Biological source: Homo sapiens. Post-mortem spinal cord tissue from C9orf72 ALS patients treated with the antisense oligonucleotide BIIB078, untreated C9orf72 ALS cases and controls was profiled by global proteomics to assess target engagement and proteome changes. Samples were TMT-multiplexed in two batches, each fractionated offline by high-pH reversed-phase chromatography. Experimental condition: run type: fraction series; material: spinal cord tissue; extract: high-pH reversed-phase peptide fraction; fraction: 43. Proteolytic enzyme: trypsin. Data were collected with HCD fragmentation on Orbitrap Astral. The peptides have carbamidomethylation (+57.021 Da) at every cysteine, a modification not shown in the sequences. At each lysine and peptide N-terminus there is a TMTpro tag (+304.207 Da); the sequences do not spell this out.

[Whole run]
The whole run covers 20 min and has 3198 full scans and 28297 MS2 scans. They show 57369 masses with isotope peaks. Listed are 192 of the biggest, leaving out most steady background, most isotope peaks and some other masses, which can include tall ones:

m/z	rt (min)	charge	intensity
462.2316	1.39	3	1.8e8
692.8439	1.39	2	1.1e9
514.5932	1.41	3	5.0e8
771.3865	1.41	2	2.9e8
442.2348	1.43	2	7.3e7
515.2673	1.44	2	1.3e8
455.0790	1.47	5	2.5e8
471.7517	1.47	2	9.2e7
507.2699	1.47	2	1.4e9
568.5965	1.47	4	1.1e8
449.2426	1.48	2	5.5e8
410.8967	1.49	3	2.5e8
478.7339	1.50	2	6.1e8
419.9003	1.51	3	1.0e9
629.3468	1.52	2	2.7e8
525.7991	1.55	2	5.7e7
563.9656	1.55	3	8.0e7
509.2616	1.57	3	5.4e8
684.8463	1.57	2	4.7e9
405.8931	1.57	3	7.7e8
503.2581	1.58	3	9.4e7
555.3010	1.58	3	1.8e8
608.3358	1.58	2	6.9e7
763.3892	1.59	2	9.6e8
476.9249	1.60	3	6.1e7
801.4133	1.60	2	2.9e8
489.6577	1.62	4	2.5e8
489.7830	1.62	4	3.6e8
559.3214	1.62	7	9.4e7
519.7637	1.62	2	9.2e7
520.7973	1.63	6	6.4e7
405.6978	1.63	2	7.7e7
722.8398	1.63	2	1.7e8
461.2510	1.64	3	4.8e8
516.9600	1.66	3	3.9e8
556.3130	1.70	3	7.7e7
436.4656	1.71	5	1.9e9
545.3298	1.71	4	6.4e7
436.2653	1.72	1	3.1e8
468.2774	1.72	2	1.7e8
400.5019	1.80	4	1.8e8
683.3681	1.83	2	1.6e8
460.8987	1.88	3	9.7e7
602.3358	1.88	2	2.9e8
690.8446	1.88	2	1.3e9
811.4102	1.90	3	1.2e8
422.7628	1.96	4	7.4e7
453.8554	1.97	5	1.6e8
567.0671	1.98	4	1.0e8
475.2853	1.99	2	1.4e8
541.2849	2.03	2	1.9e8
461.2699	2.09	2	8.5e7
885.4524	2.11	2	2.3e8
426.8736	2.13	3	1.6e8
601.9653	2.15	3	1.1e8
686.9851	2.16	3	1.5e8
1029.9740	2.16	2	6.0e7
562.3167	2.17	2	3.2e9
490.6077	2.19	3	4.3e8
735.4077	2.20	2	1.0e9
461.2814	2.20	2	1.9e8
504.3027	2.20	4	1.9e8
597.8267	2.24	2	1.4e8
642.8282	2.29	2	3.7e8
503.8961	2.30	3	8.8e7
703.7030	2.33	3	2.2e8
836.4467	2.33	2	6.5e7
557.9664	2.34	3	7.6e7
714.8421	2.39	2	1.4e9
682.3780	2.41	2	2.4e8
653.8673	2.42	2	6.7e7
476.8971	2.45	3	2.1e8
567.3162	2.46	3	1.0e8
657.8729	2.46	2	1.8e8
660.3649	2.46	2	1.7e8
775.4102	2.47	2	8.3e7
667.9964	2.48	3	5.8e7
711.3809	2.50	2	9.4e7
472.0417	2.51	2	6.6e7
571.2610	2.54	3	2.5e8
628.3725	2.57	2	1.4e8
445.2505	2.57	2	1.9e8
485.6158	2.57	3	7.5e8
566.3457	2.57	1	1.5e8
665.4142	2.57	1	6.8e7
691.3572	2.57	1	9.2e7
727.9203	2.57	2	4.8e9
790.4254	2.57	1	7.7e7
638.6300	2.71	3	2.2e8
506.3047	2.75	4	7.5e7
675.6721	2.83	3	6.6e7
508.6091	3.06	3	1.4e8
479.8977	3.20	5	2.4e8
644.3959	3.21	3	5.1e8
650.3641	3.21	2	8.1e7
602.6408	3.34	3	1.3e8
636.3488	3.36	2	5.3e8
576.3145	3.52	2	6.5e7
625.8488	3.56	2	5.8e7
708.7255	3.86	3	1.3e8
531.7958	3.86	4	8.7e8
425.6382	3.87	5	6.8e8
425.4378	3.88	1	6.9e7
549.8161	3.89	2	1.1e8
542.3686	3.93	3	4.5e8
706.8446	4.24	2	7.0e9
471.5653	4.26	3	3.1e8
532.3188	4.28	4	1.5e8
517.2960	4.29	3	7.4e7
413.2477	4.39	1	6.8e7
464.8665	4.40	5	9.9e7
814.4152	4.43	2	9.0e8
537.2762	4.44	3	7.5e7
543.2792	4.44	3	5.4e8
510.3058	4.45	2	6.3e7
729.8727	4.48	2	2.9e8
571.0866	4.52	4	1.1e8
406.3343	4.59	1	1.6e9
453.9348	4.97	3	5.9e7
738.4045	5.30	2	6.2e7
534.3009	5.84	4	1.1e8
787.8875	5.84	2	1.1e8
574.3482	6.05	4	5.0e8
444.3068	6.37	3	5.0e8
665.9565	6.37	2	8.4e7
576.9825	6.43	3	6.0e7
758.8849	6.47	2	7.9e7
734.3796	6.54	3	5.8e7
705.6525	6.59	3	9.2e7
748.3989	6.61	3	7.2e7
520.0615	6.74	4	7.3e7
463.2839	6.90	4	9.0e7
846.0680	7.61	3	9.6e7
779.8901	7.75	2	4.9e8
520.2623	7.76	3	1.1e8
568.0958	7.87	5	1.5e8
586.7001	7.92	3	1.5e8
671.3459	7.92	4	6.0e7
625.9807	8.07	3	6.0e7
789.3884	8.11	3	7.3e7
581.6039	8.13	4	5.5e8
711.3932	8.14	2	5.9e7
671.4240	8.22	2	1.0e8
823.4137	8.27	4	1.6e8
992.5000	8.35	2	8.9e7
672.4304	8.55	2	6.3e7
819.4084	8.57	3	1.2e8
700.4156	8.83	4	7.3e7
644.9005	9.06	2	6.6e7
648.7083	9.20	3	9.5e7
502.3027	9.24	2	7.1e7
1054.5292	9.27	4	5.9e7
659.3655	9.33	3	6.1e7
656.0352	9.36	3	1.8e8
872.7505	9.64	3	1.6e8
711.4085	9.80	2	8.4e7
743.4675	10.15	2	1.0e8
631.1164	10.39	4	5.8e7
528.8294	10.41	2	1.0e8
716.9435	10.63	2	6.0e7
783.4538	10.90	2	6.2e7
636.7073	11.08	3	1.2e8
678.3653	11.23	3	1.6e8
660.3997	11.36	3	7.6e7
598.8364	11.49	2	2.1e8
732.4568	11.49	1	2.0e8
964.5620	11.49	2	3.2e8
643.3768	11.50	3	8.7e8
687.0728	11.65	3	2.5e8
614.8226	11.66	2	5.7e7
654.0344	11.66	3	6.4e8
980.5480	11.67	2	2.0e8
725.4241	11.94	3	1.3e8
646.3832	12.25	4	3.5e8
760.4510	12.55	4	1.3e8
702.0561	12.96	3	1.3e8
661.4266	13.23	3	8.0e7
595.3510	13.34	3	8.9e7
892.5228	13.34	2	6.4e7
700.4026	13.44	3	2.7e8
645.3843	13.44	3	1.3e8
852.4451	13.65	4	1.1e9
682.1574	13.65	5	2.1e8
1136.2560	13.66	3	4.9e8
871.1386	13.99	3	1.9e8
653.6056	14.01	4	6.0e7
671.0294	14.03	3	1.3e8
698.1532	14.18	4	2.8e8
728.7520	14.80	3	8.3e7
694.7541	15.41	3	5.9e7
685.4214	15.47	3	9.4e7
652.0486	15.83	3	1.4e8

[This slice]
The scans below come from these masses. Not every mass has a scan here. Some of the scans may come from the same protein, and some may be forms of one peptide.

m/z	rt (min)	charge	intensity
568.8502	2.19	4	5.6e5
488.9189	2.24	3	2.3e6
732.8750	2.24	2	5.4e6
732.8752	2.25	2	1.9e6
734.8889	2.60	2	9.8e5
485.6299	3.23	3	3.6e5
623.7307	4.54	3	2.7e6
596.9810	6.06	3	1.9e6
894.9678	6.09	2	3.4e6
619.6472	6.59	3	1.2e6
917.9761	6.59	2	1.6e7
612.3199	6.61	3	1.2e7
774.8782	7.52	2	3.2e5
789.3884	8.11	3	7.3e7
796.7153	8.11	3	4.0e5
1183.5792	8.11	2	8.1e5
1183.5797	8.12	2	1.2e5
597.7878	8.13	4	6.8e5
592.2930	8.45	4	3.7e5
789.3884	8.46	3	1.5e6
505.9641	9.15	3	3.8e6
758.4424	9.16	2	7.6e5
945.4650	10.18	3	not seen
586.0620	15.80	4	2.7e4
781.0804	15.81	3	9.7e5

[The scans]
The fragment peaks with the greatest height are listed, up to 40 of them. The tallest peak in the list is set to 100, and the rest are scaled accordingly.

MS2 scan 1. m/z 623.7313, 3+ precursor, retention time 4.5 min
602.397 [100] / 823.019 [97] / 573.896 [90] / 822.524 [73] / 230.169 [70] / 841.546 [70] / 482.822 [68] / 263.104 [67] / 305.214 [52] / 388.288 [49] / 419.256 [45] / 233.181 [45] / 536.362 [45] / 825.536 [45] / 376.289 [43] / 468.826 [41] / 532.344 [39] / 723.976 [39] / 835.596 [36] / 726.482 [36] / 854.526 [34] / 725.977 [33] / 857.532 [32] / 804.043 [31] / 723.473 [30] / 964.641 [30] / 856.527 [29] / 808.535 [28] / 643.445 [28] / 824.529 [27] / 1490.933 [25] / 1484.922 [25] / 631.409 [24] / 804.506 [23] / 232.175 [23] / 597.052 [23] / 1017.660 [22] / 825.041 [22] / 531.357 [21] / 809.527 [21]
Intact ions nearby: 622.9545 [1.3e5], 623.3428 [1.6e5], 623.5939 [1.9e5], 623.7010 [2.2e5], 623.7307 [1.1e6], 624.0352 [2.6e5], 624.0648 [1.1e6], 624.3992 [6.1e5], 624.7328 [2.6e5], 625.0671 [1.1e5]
Top candidate: NLKPIKPM(ox)
Confidence: uncertain, 60%
Next best: NLKPIKP(ox)M, outside chance, 35%
Protein: Phosphoglycerate mutase 1 (PGAM1, P18669) (or a close relative)
Assignments, taking the likeliest candidate: 263.104 y2, 305.214 tag ion, 419.256 b1, 482.822 b3++, 531.357 b4++, 532.344 b2, 602.397 parent-CH4SO+++, 631.409 y3-CH4SO, 725.977 y7++, 726.482 y7++ 13C, 804.043 b6++, 841.546 y5-CH4SO, 964.641 b3

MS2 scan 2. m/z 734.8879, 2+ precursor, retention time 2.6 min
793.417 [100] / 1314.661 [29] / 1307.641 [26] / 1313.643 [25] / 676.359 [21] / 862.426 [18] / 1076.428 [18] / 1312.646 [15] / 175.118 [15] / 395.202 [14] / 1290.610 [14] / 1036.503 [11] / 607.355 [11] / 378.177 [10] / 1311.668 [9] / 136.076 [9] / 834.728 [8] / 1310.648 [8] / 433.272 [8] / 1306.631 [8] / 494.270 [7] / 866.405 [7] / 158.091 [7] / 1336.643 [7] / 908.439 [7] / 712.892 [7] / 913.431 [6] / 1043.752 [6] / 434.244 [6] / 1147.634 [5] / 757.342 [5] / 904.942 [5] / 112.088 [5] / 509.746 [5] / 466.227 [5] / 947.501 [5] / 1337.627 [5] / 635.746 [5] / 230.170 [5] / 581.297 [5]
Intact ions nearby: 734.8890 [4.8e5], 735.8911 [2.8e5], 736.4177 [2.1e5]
Top candidate: QQDGELVGYR
Confidence: secure, 99%
Protein: Tyrosine-protein kinase Mer (MERTK, Q12866)
Assignments: 112.088 immonium R-NH3, 136.076 immonium Y, 158.091 y1-NH3, 175.118 y1, 378.177 y3-NH3, 395.202 y3, 433.272 b1, 494.270 y4, 509.746 y9-H2O++, 607.355 y5, 676.359 b3, 793.417 y7, 862.426 b5, 908.439 y8, 1036.503 y9

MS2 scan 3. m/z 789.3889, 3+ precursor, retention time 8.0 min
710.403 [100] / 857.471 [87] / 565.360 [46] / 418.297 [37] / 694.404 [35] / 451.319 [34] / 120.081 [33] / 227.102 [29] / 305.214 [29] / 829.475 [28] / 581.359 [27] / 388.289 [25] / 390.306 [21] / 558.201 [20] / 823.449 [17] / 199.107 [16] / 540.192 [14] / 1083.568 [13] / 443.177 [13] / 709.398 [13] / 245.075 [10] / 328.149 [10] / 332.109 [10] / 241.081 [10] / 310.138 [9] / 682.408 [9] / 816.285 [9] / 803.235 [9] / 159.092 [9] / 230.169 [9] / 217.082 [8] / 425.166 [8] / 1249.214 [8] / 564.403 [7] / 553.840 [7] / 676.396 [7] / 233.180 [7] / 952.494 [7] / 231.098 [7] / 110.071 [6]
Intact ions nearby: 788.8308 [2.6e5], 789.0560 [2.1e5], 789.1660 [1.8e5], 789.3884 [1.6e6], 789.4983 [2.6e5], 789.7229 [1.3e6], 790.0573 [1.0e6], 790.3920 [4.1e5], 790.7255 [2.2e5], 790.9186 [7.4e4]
Top candidate: IYEFPETDDEEENK
Confidence: secure, 99%
Protein: Septin-7 (SEPTIN7, Q16181)
Assignments: 120.081 immonium F, 199.107 int PE-CO, 217.082 int TD, 227.102 int PE, 231.098 int ET, 245.075 int DE, 305.214 tag ion, 310.138 int PET-H2O, 328.149 int PET, 332.109 int TDD, 390.306 a1, 418.297 b1, 443.177 int PETD, 451.319 y1, 558.201 int PETDD, 565.360 y2, 581.359 b2, 676.396 y3-H2O, 682.408 a3, 694.404 y3, 710.403 b3, 823.449 y4, 829.475 a4, 857.471 b4, 952.494 y5, 1083.568 b6

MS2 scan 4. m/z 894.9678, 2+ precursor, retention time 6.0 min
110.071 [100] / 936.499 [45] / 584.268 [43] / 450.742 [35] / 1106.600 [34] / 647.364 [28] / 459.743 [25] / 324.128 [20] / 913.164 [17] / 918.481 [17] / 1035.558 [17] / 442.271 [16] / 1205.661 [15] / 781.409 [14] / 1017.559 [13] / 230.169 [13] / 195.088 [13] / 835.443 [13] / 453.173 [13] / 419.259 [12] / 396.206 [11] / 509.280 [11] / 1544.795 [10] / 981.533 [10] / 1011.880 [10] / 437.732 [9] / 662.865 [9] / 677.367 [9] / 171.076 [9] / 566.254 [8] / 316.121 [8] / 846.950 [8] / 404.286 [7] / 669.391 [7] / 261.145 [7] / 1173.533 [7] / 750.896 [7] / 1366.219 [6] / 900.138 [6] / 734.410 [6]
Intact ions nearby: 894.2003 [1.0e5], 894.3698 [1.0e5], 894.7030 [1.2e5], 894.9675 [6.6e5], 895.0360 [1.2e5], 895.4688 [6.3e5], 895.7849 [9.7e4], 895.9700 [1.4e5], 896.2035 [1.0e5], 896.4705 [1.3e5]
Top candidate: NLDSTTVAVHGEEI
Confidence: secure, 99%
Protein: Cysteine and glycine-rich protein 1 (CSRP1, P21291)
Assignments: 110.071 immonium H, 195.088 int HG, 261.145 y2, 324.128 int HGE, 419.259 b1, 453.173 int HGEE, 566.254 y5-H2O, 584.268 y5, 647.364 b3, 662.865 b10-H2O++, 734.410 b4, 835.443 b5, 918.481 b6-H2O, 936.499 b6, 1017.559 b7-H2O, 1035.558 b7, 1106.600 b8, 1205.661 b9

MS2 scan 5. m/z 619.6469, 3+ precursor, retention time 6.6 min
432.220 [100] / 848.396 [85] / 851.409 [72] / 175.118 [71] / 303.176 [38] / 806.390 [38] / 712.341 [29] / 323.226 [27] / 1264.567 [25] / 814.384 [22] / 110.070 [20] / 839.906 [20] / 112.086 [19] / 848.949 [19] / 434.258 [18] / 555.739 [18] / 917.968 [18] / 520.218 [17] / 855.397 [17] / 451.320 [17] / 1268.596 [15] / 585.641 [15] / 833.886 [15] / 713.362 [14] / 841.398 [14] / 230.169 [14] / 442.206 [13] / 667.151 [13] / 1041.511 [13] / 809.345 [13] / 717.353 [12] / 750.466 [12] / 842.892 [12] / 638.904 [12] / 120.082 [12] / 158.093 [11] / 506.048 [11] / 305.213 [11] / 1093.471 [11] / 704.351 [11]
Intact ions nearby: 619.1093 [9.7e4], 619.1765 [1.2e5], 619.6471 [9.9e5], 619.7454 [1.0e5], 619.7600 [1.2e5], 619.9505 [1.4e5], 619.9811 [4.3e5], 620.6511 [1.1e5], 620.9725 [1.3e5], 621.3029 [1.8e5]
Top candidate: ELSLAGNELGDEGAR + a sodium ion in place of a proton (+21.982 Da) (site open)
Confidence: probable, 90%
Protein: Ribonuclease inhibitor (RNH1, P13489)
Assignments: 112.086 immonium R-NH3, 158.093 y1-NH3, 175.118 y1, 303.176 y3, 305.213 tag ion, 432.220 y4, 434.258 b1, 520.218 y10++, 555.739 y11++, 712.341 y14++, 717.353 y7

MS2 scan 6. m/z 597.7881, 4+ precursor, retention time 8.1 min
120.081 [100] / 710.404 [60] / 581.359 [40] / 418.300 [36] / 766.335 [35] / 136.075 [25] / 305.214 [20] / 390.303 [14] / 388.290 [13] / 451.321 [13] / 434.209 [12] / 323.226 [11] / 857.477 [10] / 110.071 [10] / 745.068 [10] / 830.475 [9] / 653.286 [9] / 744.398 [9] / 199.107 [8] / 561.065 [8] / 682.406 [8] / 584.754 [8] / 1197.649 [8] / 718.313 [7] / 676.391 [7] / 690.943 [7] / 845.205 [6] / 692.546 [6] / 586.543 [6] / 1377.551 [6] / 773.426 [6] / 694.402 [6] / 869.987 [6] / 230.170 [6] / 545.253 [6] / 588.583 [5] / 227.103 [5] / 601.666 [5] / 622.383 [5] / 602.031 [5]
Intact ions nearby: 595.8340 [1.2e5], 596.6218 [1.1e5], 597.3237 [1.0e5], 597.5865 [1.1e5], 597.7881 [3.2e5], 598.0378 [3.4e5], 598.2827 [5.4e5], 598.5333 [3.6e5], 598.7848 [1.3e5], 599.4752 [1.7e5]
Compared with scan 3, this peptide measures about 21.98 Da heavier. Recurring here: scan 3's b1, b2, b3, b4, y1 and y3.
Top candidate: IYEFPETDDEEENK and a sodium ion in place of a proton (+21.982 Da), position not fixed by the fragments
Confidence: probable, 90%
Protein: Septin-7 (SEPTIN7, Q16181)
Assignments: 120.081 immonium F, 136.075 immonium Y, 199.107 int PE-CO, 227.103 int PE, 305.214 tag ion, 390.303 a1, 418.300 b1, 451.321 y1, 545.253 y6++, 581.359 b2, 653.286 y8++, 676.391 y3-H2O, 682.406 a3, 694.402 y3, 710.404 b3, 766.335 y10++, 857.477 b4

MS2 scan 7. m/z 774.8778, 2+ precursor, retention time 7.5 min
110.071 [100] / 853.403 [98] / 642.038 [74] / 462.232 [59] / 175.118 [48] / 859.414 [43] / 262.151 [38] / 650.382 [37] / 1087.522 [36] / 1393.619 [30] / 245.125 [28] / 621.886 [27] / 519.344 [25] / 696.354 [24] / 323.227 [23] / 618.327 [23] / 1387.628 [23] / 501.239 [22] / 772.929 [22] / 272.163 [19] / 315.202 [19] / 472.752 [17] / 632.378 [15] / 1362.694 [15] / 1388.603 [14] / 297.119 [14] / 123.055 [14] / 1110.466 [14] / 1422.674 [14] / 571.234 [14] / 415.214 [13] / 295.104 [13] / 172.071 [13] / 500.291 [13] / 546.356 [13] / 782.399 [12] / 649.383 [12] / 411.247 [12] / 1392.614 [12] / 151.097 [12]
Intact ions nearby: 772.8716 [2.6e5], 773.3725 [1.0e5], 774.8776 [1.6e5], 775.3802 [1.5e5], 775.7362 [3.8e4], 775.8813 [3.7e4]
Top candidate: FEDYLN(deam)AESR
Confidence: secure, 99%
Protein: Septin-7 (SEPTIN7, Q16181)
Assignments: 175.118 y1, 245.125 y2-NH3, 262.151 y2, 462.232 y4, 696.354 b3, 853.403 y7, 859.414 b4, 1087.522 b6

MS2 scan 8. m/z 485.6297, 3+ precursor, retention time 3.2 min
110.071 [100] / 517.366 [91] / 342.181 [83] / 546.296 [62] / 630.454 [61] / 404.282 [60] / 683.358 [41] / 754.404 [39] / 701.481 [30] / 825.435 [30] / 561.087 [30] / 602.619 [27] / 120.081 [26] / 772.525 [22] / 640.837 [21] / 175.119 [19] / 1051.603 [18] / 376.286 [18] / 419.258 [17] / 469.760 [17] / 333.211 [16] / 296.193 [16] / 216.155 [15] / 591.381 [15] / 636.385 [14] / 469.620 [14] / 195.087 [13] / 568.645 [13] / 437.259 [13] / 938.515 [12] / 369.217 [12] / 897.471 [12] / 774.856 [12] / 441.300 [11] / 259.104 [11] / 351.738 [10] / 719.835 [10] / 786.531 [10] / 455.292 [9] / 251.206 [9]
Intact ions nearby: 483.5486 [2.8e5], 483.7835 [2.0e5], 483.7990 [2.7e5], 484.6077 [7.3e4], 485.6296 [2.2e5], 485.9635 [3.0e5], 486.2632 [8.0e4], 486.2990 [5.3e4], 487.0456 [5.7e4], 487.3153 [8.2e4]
Top candidate: VLIAAHGNSLR
Confidence: secure, 99%
Protein: Phosphoglycerate mutase 1 (PGAM1, P18669) (or a close relative)
Assignments: 110.071 immonium H, 175.119 y1, 195.087 int HG, 259.104 int GNS, 342.181 y6++, 376.286 a1, 404.282 b1, 455.292 b6++, 469.760 y9++, 517.366 b2, 546.296 y5, 630.454 b3, 683.358 y6, 701.481 b4, 754.404 y7, 772.525 b5, 825.435 y8, 938.515 y9, 1051.603 y10

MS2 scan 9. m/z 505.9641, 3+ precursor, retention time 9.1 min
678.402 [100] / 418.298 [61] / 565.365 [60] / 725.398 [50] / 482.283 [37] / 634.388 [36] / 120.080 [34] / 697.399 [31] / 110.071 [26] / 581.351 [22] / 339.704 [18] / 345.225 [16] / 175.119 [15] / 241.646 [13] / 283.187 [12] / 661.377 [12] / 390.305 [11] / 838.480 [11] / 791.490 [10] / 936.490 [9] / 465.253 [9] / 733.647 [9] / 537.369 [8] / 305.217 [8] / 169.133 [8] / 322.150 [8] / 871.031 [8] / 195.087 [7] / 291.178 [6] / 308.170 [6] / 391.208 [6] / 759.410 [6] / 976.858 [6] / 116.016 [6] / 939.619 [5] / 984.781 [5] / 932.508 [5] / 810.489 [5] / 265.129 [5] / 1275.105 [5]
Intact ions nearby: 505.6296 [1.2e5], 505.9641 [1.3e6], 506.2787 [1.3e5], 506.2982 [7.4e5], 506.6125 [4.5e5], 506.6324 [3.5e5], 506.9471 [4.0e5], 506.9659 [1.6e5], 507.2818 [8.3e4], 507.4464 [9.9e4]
Top candidate: LFCIPVHGIR
Confidence: secure, 99%
Protein: Inositol monophosphatase 1 (IMPA1, P29218)
Assignments: 110.071 immonium H, 120.080 immonium F, 175.119 y1, 195.087 int HG, 241.646 y4++, 291.178 y5++, 305.217 tag ion, 308.170 int HGI, 339.704 y6++, 345.225 y3, 390.305 a1, 391.208 int PVHG, 418.298 b1, 465.253 y4-NH3, 482.283 y4, 537.369 a2, 565.365 b2, 581.351 y5, 661.377 y6-NH3, 678.402 y6, 697.399 a3, 725.398 b3, 791.490 y7, 810.489 a4, 838.480 b4

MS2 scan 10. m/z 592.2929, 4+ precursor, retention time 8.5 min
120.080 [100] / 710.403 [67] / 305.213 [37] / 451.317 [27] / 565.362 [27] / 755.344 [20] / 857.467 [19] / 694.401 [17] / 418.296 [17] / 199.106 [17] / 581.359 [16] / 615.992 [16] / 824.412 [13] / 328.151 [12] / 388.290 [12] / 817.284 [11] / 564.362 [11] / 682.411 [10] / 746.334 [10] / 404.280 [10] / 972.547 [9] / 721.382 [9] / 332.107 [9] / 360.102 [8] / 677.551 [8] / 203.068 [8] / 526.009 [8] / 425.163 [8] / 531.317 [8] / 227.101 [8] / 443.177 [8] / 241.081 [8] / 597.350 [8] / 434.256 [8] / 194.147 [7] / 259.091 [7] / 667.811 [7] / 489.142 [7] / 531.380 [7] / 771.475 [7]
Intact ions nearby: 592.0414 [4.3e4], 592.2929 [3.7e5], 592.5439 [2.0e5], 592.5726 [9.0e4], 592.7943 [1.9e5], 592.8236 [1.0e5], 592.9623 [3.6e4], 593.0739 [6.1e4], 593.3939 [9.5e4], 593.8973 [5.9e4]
Same neutral mass as scan 3, in a different charge state and at about the same time. Shared peaks include that scan's b1, b2, b3, b4, y1, y2 and y3.
Top candidate: IYEFPETDDEEENK
Confidence: secure, 99%
Protein: Septin-7 (SEPTIN7, Q16181)
Assignments: 120.080 immonium F, 199.106 int PE-CO, 227.101 int PE, 241.081 int EE-H2O, 259.091 int EE, 305.213 tag ion, 328.151 int PET, 332.107 int TDD, 360.102 int DDE, 418.296 b1, 443.177 int PETD, 451.317 y1, 489.142 int DDEE, 565.362 y2, 581.359 b2, 682.411 a3, 694.401 y3, 710.403 b3, 746.334 y10-H2O++, 755.344 y10++, 857.467 b4

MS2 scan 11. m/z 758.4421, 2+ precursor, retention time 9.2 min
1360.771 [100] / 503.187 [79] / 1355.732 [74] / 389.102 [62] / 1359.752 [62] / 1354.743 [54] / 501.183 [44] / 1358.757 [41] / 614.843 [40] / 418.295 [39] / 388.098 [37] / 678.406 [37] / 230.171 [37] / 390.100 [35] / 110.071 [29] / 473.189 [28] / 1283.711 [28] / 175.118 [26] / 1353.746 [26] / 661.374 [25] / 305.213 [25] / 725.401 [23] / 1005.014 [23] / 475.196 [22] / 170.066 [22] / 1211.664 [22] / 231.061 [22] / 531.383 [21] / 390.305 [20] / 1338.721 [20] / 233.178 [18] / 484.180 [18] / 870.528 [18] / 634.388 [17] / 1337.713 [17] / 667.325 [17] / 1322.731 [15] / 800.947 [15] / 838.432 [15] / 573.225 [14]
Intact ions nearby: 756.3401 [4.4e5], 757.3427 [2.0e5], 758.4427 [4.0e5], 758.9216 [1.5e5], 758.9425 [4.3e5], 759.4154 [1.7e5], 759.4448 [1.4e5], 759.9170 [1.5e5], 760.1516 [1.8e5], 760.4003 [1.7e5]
Same neutral mass as scan 9, at another charge and at about the same time. The peaks in common include that scan's b1, b3, y1 and y6.
Top candidate: LFCIPVHGIR
Confidence: secure, 98%
Protein: Inositol monophosphatase 1 (IMPA1, P29218)
Assignments: 110.071 immonium H, 175.118 y1, 305.213 tag ion, 390.305 a1, 418.295 b1, 614.843 b8++, 661.374 y6-NH3, 678.406 y6, 725.401 b3

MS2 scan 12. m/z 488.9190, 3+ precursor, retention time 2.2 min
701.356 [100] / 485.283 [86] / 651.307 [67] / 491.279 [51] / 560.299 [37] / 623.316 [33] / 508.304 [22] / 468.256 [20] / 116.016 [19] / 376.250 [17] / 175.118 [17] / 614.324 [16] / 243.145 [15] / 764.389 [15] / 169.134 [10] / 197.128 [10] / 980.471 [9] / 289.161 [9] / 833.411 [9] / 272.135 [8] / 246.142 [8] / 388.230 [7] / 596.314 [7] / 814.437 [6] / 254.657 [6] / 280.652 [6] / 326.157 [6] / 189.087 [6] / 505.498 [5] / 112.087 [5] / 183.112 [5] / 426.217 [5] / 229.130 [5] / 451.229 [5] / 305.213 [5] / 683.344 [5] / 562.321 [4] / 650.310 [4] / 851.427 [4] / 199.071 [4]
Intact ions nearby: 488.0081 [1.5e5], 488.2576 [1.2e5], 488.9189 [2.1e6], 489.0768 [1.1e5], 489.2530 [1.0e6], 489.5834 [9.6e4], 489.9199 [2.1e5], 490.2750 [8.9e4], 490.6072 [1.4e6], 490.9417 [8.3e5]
Top candidate: ADCISEPVNR
Confidence: secure, 99%
Protein: Glycerol-3-phosphate dehydrogenase, mitochondrial (GPD2, P43304)
Assignments: 112.087 immonium R-NH3, 169.134 int PV-CO, 175.118 y1, 197.128 int PV, 243.145 y4++, 272.135 y2-NH3, 289.161 y2, 305.213 tag ion, 376.250 b1, 388.230 y3, 468.256 y4-NH3, 485.283 y4, 491.279 b2, 596.314 y5-H2O, 614.324 y5, 623.316 a3, 651.307 b3, 683.344 y6-H2O, 701.356 y6, 764.389 b4, 814.437 y7, 833.411 b5-H2O, 851.427 b5, 980.471 b6

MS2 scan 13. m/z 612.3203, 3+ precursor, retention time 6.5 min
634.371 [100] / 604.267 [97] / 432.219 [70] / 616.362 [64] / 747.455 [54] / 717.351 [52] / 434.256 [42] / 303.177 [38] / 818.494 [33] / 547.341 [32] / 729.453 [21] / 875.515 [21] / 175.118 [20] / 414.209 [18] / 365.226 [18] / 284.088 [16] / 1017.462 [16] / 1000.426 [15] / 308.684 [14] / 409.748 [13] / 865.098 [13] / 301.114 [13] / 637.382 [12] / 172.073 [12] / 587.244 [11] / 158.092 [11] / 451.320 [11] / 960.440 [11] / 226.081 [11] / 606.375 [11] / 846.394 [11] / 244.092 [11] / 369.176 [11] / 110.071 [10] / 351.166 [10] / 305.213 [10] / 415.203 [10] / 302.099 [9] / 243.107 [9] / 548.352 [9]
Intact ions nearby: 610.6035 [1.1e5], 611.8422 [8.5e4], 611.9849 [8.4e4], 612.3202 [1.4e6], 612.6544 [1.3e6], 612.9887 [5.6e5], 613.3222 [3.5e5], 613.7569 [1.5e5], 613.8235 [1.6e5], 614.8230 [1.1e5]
Compared with scan 5, this peptide measures about 21.98 Da lighter. The peaks in common include that scan's b1, y1, y3, y4 and y7.
Top candidate: ELSLAGNELGDEGAR
Confidence: secure, 99%
Protein: Ribonuclease inhibitor (RNH1, P13489)
Assignments: 158.092 y1-NH3, 172.073 int GN, 175.118 y1, 226.081 int NE-H2O, 243.107 int AGN, 244.092 int NE, 284.088 int GDE-H2O, 301.114 int GNE, 302.099 int GDE, 303.177 y3, 305.213 tag ion, 414.209 y4-H2O, 432.219 y4, 434.256 b1, 547.341 b2, 587.244 y6-NH3, 604.267 y6, 606.375 a3, 616.362 b3-H2O, 634.371 b3, 717.351 y7, 729.453 b4-H2O, 747.455 b4, 818.494 b5, 846.394 y8, 875.515 b6, 960.440 y9, 1000.426 y10-NH3, 1017.462 y10

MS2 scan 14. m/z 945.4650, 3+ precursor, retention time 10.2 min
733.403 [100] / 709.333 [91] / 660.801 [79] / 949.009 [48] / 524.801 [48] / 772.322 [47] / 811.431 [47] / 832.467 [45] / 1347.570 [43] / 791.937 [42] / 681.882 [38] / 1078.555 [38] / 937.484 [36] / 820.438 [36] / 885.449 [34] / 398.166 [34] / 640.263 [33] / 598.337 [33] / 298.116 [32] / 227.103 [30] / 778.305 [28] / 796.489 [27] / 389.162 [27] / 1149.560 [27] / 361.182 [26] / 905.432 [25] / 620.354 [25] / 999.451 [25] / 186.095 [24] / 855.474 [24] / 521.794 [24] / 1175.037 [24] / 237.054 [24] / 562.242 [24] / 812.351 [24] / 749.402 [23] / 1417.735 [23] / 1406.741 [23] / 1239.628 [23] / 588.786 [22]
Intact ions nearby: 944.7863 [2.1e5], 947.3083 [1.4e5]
Top candidate: SDIETLDIPEPPPNSGYECQLR
Confidence: uncertain, 60%
Protein: Ubiquitin domain-containing protein 2 (UBTD2, Q8WUN7), if the peptide is right
Assignments: 620.354 b3, 660.801 y11++, 709.333 y12++, 749.402 b4, 1078.555 b7, 1417.735 b10

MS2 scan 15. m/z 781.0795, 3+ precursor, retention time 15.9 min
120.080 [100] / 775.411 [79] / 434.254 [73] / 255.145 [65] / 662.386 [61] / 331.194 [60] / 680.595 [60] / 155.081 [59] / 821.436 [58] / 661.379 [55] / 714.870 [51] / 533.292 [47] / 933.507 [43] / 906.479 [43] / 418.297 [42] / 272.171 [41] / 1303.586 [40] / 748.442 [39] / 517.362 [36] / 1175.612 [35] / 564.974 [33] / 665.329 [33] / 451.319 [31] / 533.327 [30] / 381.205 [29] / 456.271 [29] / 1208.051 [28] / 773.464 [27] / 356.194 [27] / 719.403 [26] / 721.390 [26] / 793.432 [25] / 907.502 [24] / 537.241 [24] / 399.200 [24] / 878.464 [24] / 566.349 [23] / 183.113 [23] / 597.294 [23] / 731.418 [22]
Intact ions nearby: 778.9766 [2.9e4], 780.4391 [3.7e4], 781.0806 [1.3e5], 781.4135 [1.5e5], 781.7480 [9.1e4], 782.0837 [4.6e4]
Top candidate: EVQMNFLNQLTSVFNPR
Confidence: secure, 99%
Protein: E3 ubiquitin-protein ligase UBR4 (UBR4, Q5T4S7)
Assignments: 120.080 immonium F, 255.145 y2-NH3, 272.171 y2, 356.194 int LNQ, 434.254 b1, 533.292 y4, 533.327 b2, 661.379 b3, 775.411 y13++, 878.464 a5, 906.479 b5, 933.507 y8, 1175.612 y10

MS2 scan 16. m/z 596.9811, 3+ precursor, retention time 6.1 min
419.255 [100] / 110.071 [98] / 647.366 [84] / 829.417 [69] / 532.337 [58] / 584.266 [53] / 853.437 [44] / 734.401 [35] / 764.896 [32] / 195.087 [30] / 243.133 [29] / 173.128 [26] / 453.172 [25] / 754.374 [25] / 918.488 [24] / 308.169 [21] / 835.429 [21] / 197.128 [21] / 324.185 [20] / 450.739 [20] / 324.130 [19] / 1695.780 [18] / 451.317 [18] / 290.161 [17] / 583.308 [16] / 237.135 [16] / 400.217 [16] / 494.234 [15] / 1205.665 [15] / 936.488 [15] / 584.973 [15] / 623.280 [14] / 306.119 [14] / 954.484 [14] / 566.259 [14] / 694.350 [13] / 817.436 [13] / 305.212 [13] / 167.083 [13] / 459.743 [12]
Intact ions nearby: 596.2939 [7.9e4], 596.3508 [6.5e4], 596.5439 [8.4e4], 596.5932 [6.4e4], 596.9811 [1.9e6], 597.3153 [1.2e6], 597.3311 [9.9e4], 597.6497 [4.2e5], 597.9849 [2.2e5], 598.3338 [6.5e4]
The same neutral mass as scan 4, in a different charge state and at about the same time. Recurring here: that scan's b1, b3, b4, b6, b9 and y5.
Top candidate: NLDSTTVAVHGEEI
Confidence: secure, 99%
Protein: Cysteine and glycine-rich protein 1 (CSRP1, P21291)
Assignments: 110.071 immonium H, 195.087 int HG, 237.135 int VH, 243.133 y2-H2O, 305.212 tag ion, 306.119 int HGE-H2O, 308.169 int AVH, 324.130 int HGE, 419.255 b1, 453.172 int HGEE, 532.337 b2, 566.259 y5-H2O, 584.266 y5, 647.366 b3, 734.401 b4, 754.374 y7, 764.896 b12++, 817.436 b5-H2O, 829.417 b13++, 835.429 y8-H2O, 853.437 y8, 918.488 b6-H2O, 936.488 b6, 954.484 y9, 1205.665 b9

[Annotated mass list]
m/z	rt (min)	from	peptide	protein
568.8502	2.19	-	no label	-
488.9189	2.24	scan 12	ADCISEPVNR	GPD2
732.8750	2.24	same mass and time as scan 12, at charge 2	ADCISEPVNR	GPD2
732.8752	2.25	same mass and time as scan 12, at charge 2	ADCISEPVNR	GPD2
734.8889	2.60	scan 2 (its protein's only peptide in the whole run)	QQDGELVGYR	MERTK (rests on one peptide)
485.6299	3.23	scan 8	VLIAAHGNSLR	PGAM1 (or a close relative)
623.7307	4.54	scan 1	NLKPIKPM(ox) (site uncertain)	PGAM1 (or a close relative)
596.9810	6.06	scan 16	NLDSTTVAVHGEEI	CSRP1
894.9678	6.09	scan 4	NLDSTTVAVHGEEI	CSRP1
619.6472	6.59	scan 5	ELSLAGNELGDEGAR plus a sodium ion in place of a proton (+21.982 Da), site not determined	RNH1
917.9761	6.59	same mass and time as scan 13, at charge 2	ELSLAGNELGDEGAR	RNH1
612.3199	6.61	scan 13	ELSLAGNELGDEGAR	RNH1
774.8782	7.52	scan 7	FEDYLN(deam)AESR	SEPTIN7
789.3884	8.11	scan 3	IYEFPETDDEEENK	SEPTIN7
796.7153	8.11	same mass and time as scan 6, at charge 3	IYEFPETDDEEENK + a sodium ion in place of a proton (+21.982 Da) (site open)	SEPTIN7
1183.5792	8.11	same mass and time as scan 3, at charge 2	IYEFPETDDEEENK	SEPTIN7
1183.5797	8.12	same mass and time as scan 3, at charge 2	IYEFPETDDEEENK	SEPTIN7
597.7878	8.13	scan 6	IYEFPETDDEEENK and a sodium ion in place of a proton (+21.982 Da), position not fixed by the fragments	SEPTIN7
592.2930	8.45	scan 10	IYEFPETDDEEENK	SEPTIN7
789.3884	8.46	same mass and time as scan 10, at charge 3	IYEFPETDDEEENK	SEPTIN7
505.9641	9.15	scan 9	LFCIPVHGIR	IMPA1
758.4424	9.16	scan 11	LFCIPVHGIR	IMPA1
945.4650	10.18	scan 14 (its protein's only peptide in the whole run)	SDIETLDIPEPPPNSGYECQLR (uncertain)	UBTD2, if the peptide is right (rests on one peptide)
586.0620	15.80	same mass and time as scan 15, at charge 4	EVQMNFLNQLTSVFNPR	UBR4
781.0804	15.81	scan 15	EVQMNFLNQLTSVFNPR	UBR4

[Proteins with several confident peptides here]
- Scans 1 and 8: 2 peptides of Phosphoglycerate mutase 1 (PGAM1, P18669). These scans cover residues 181-191 and 223-230 of its 254 residues. Each could also come from a close relative.
- Scans 3, 6, 7 and 10: 2 peptides of Septin-7 (SEPTIN7, Q16181). These scans cover residues 138-147 and 222-235 of its 437 residues.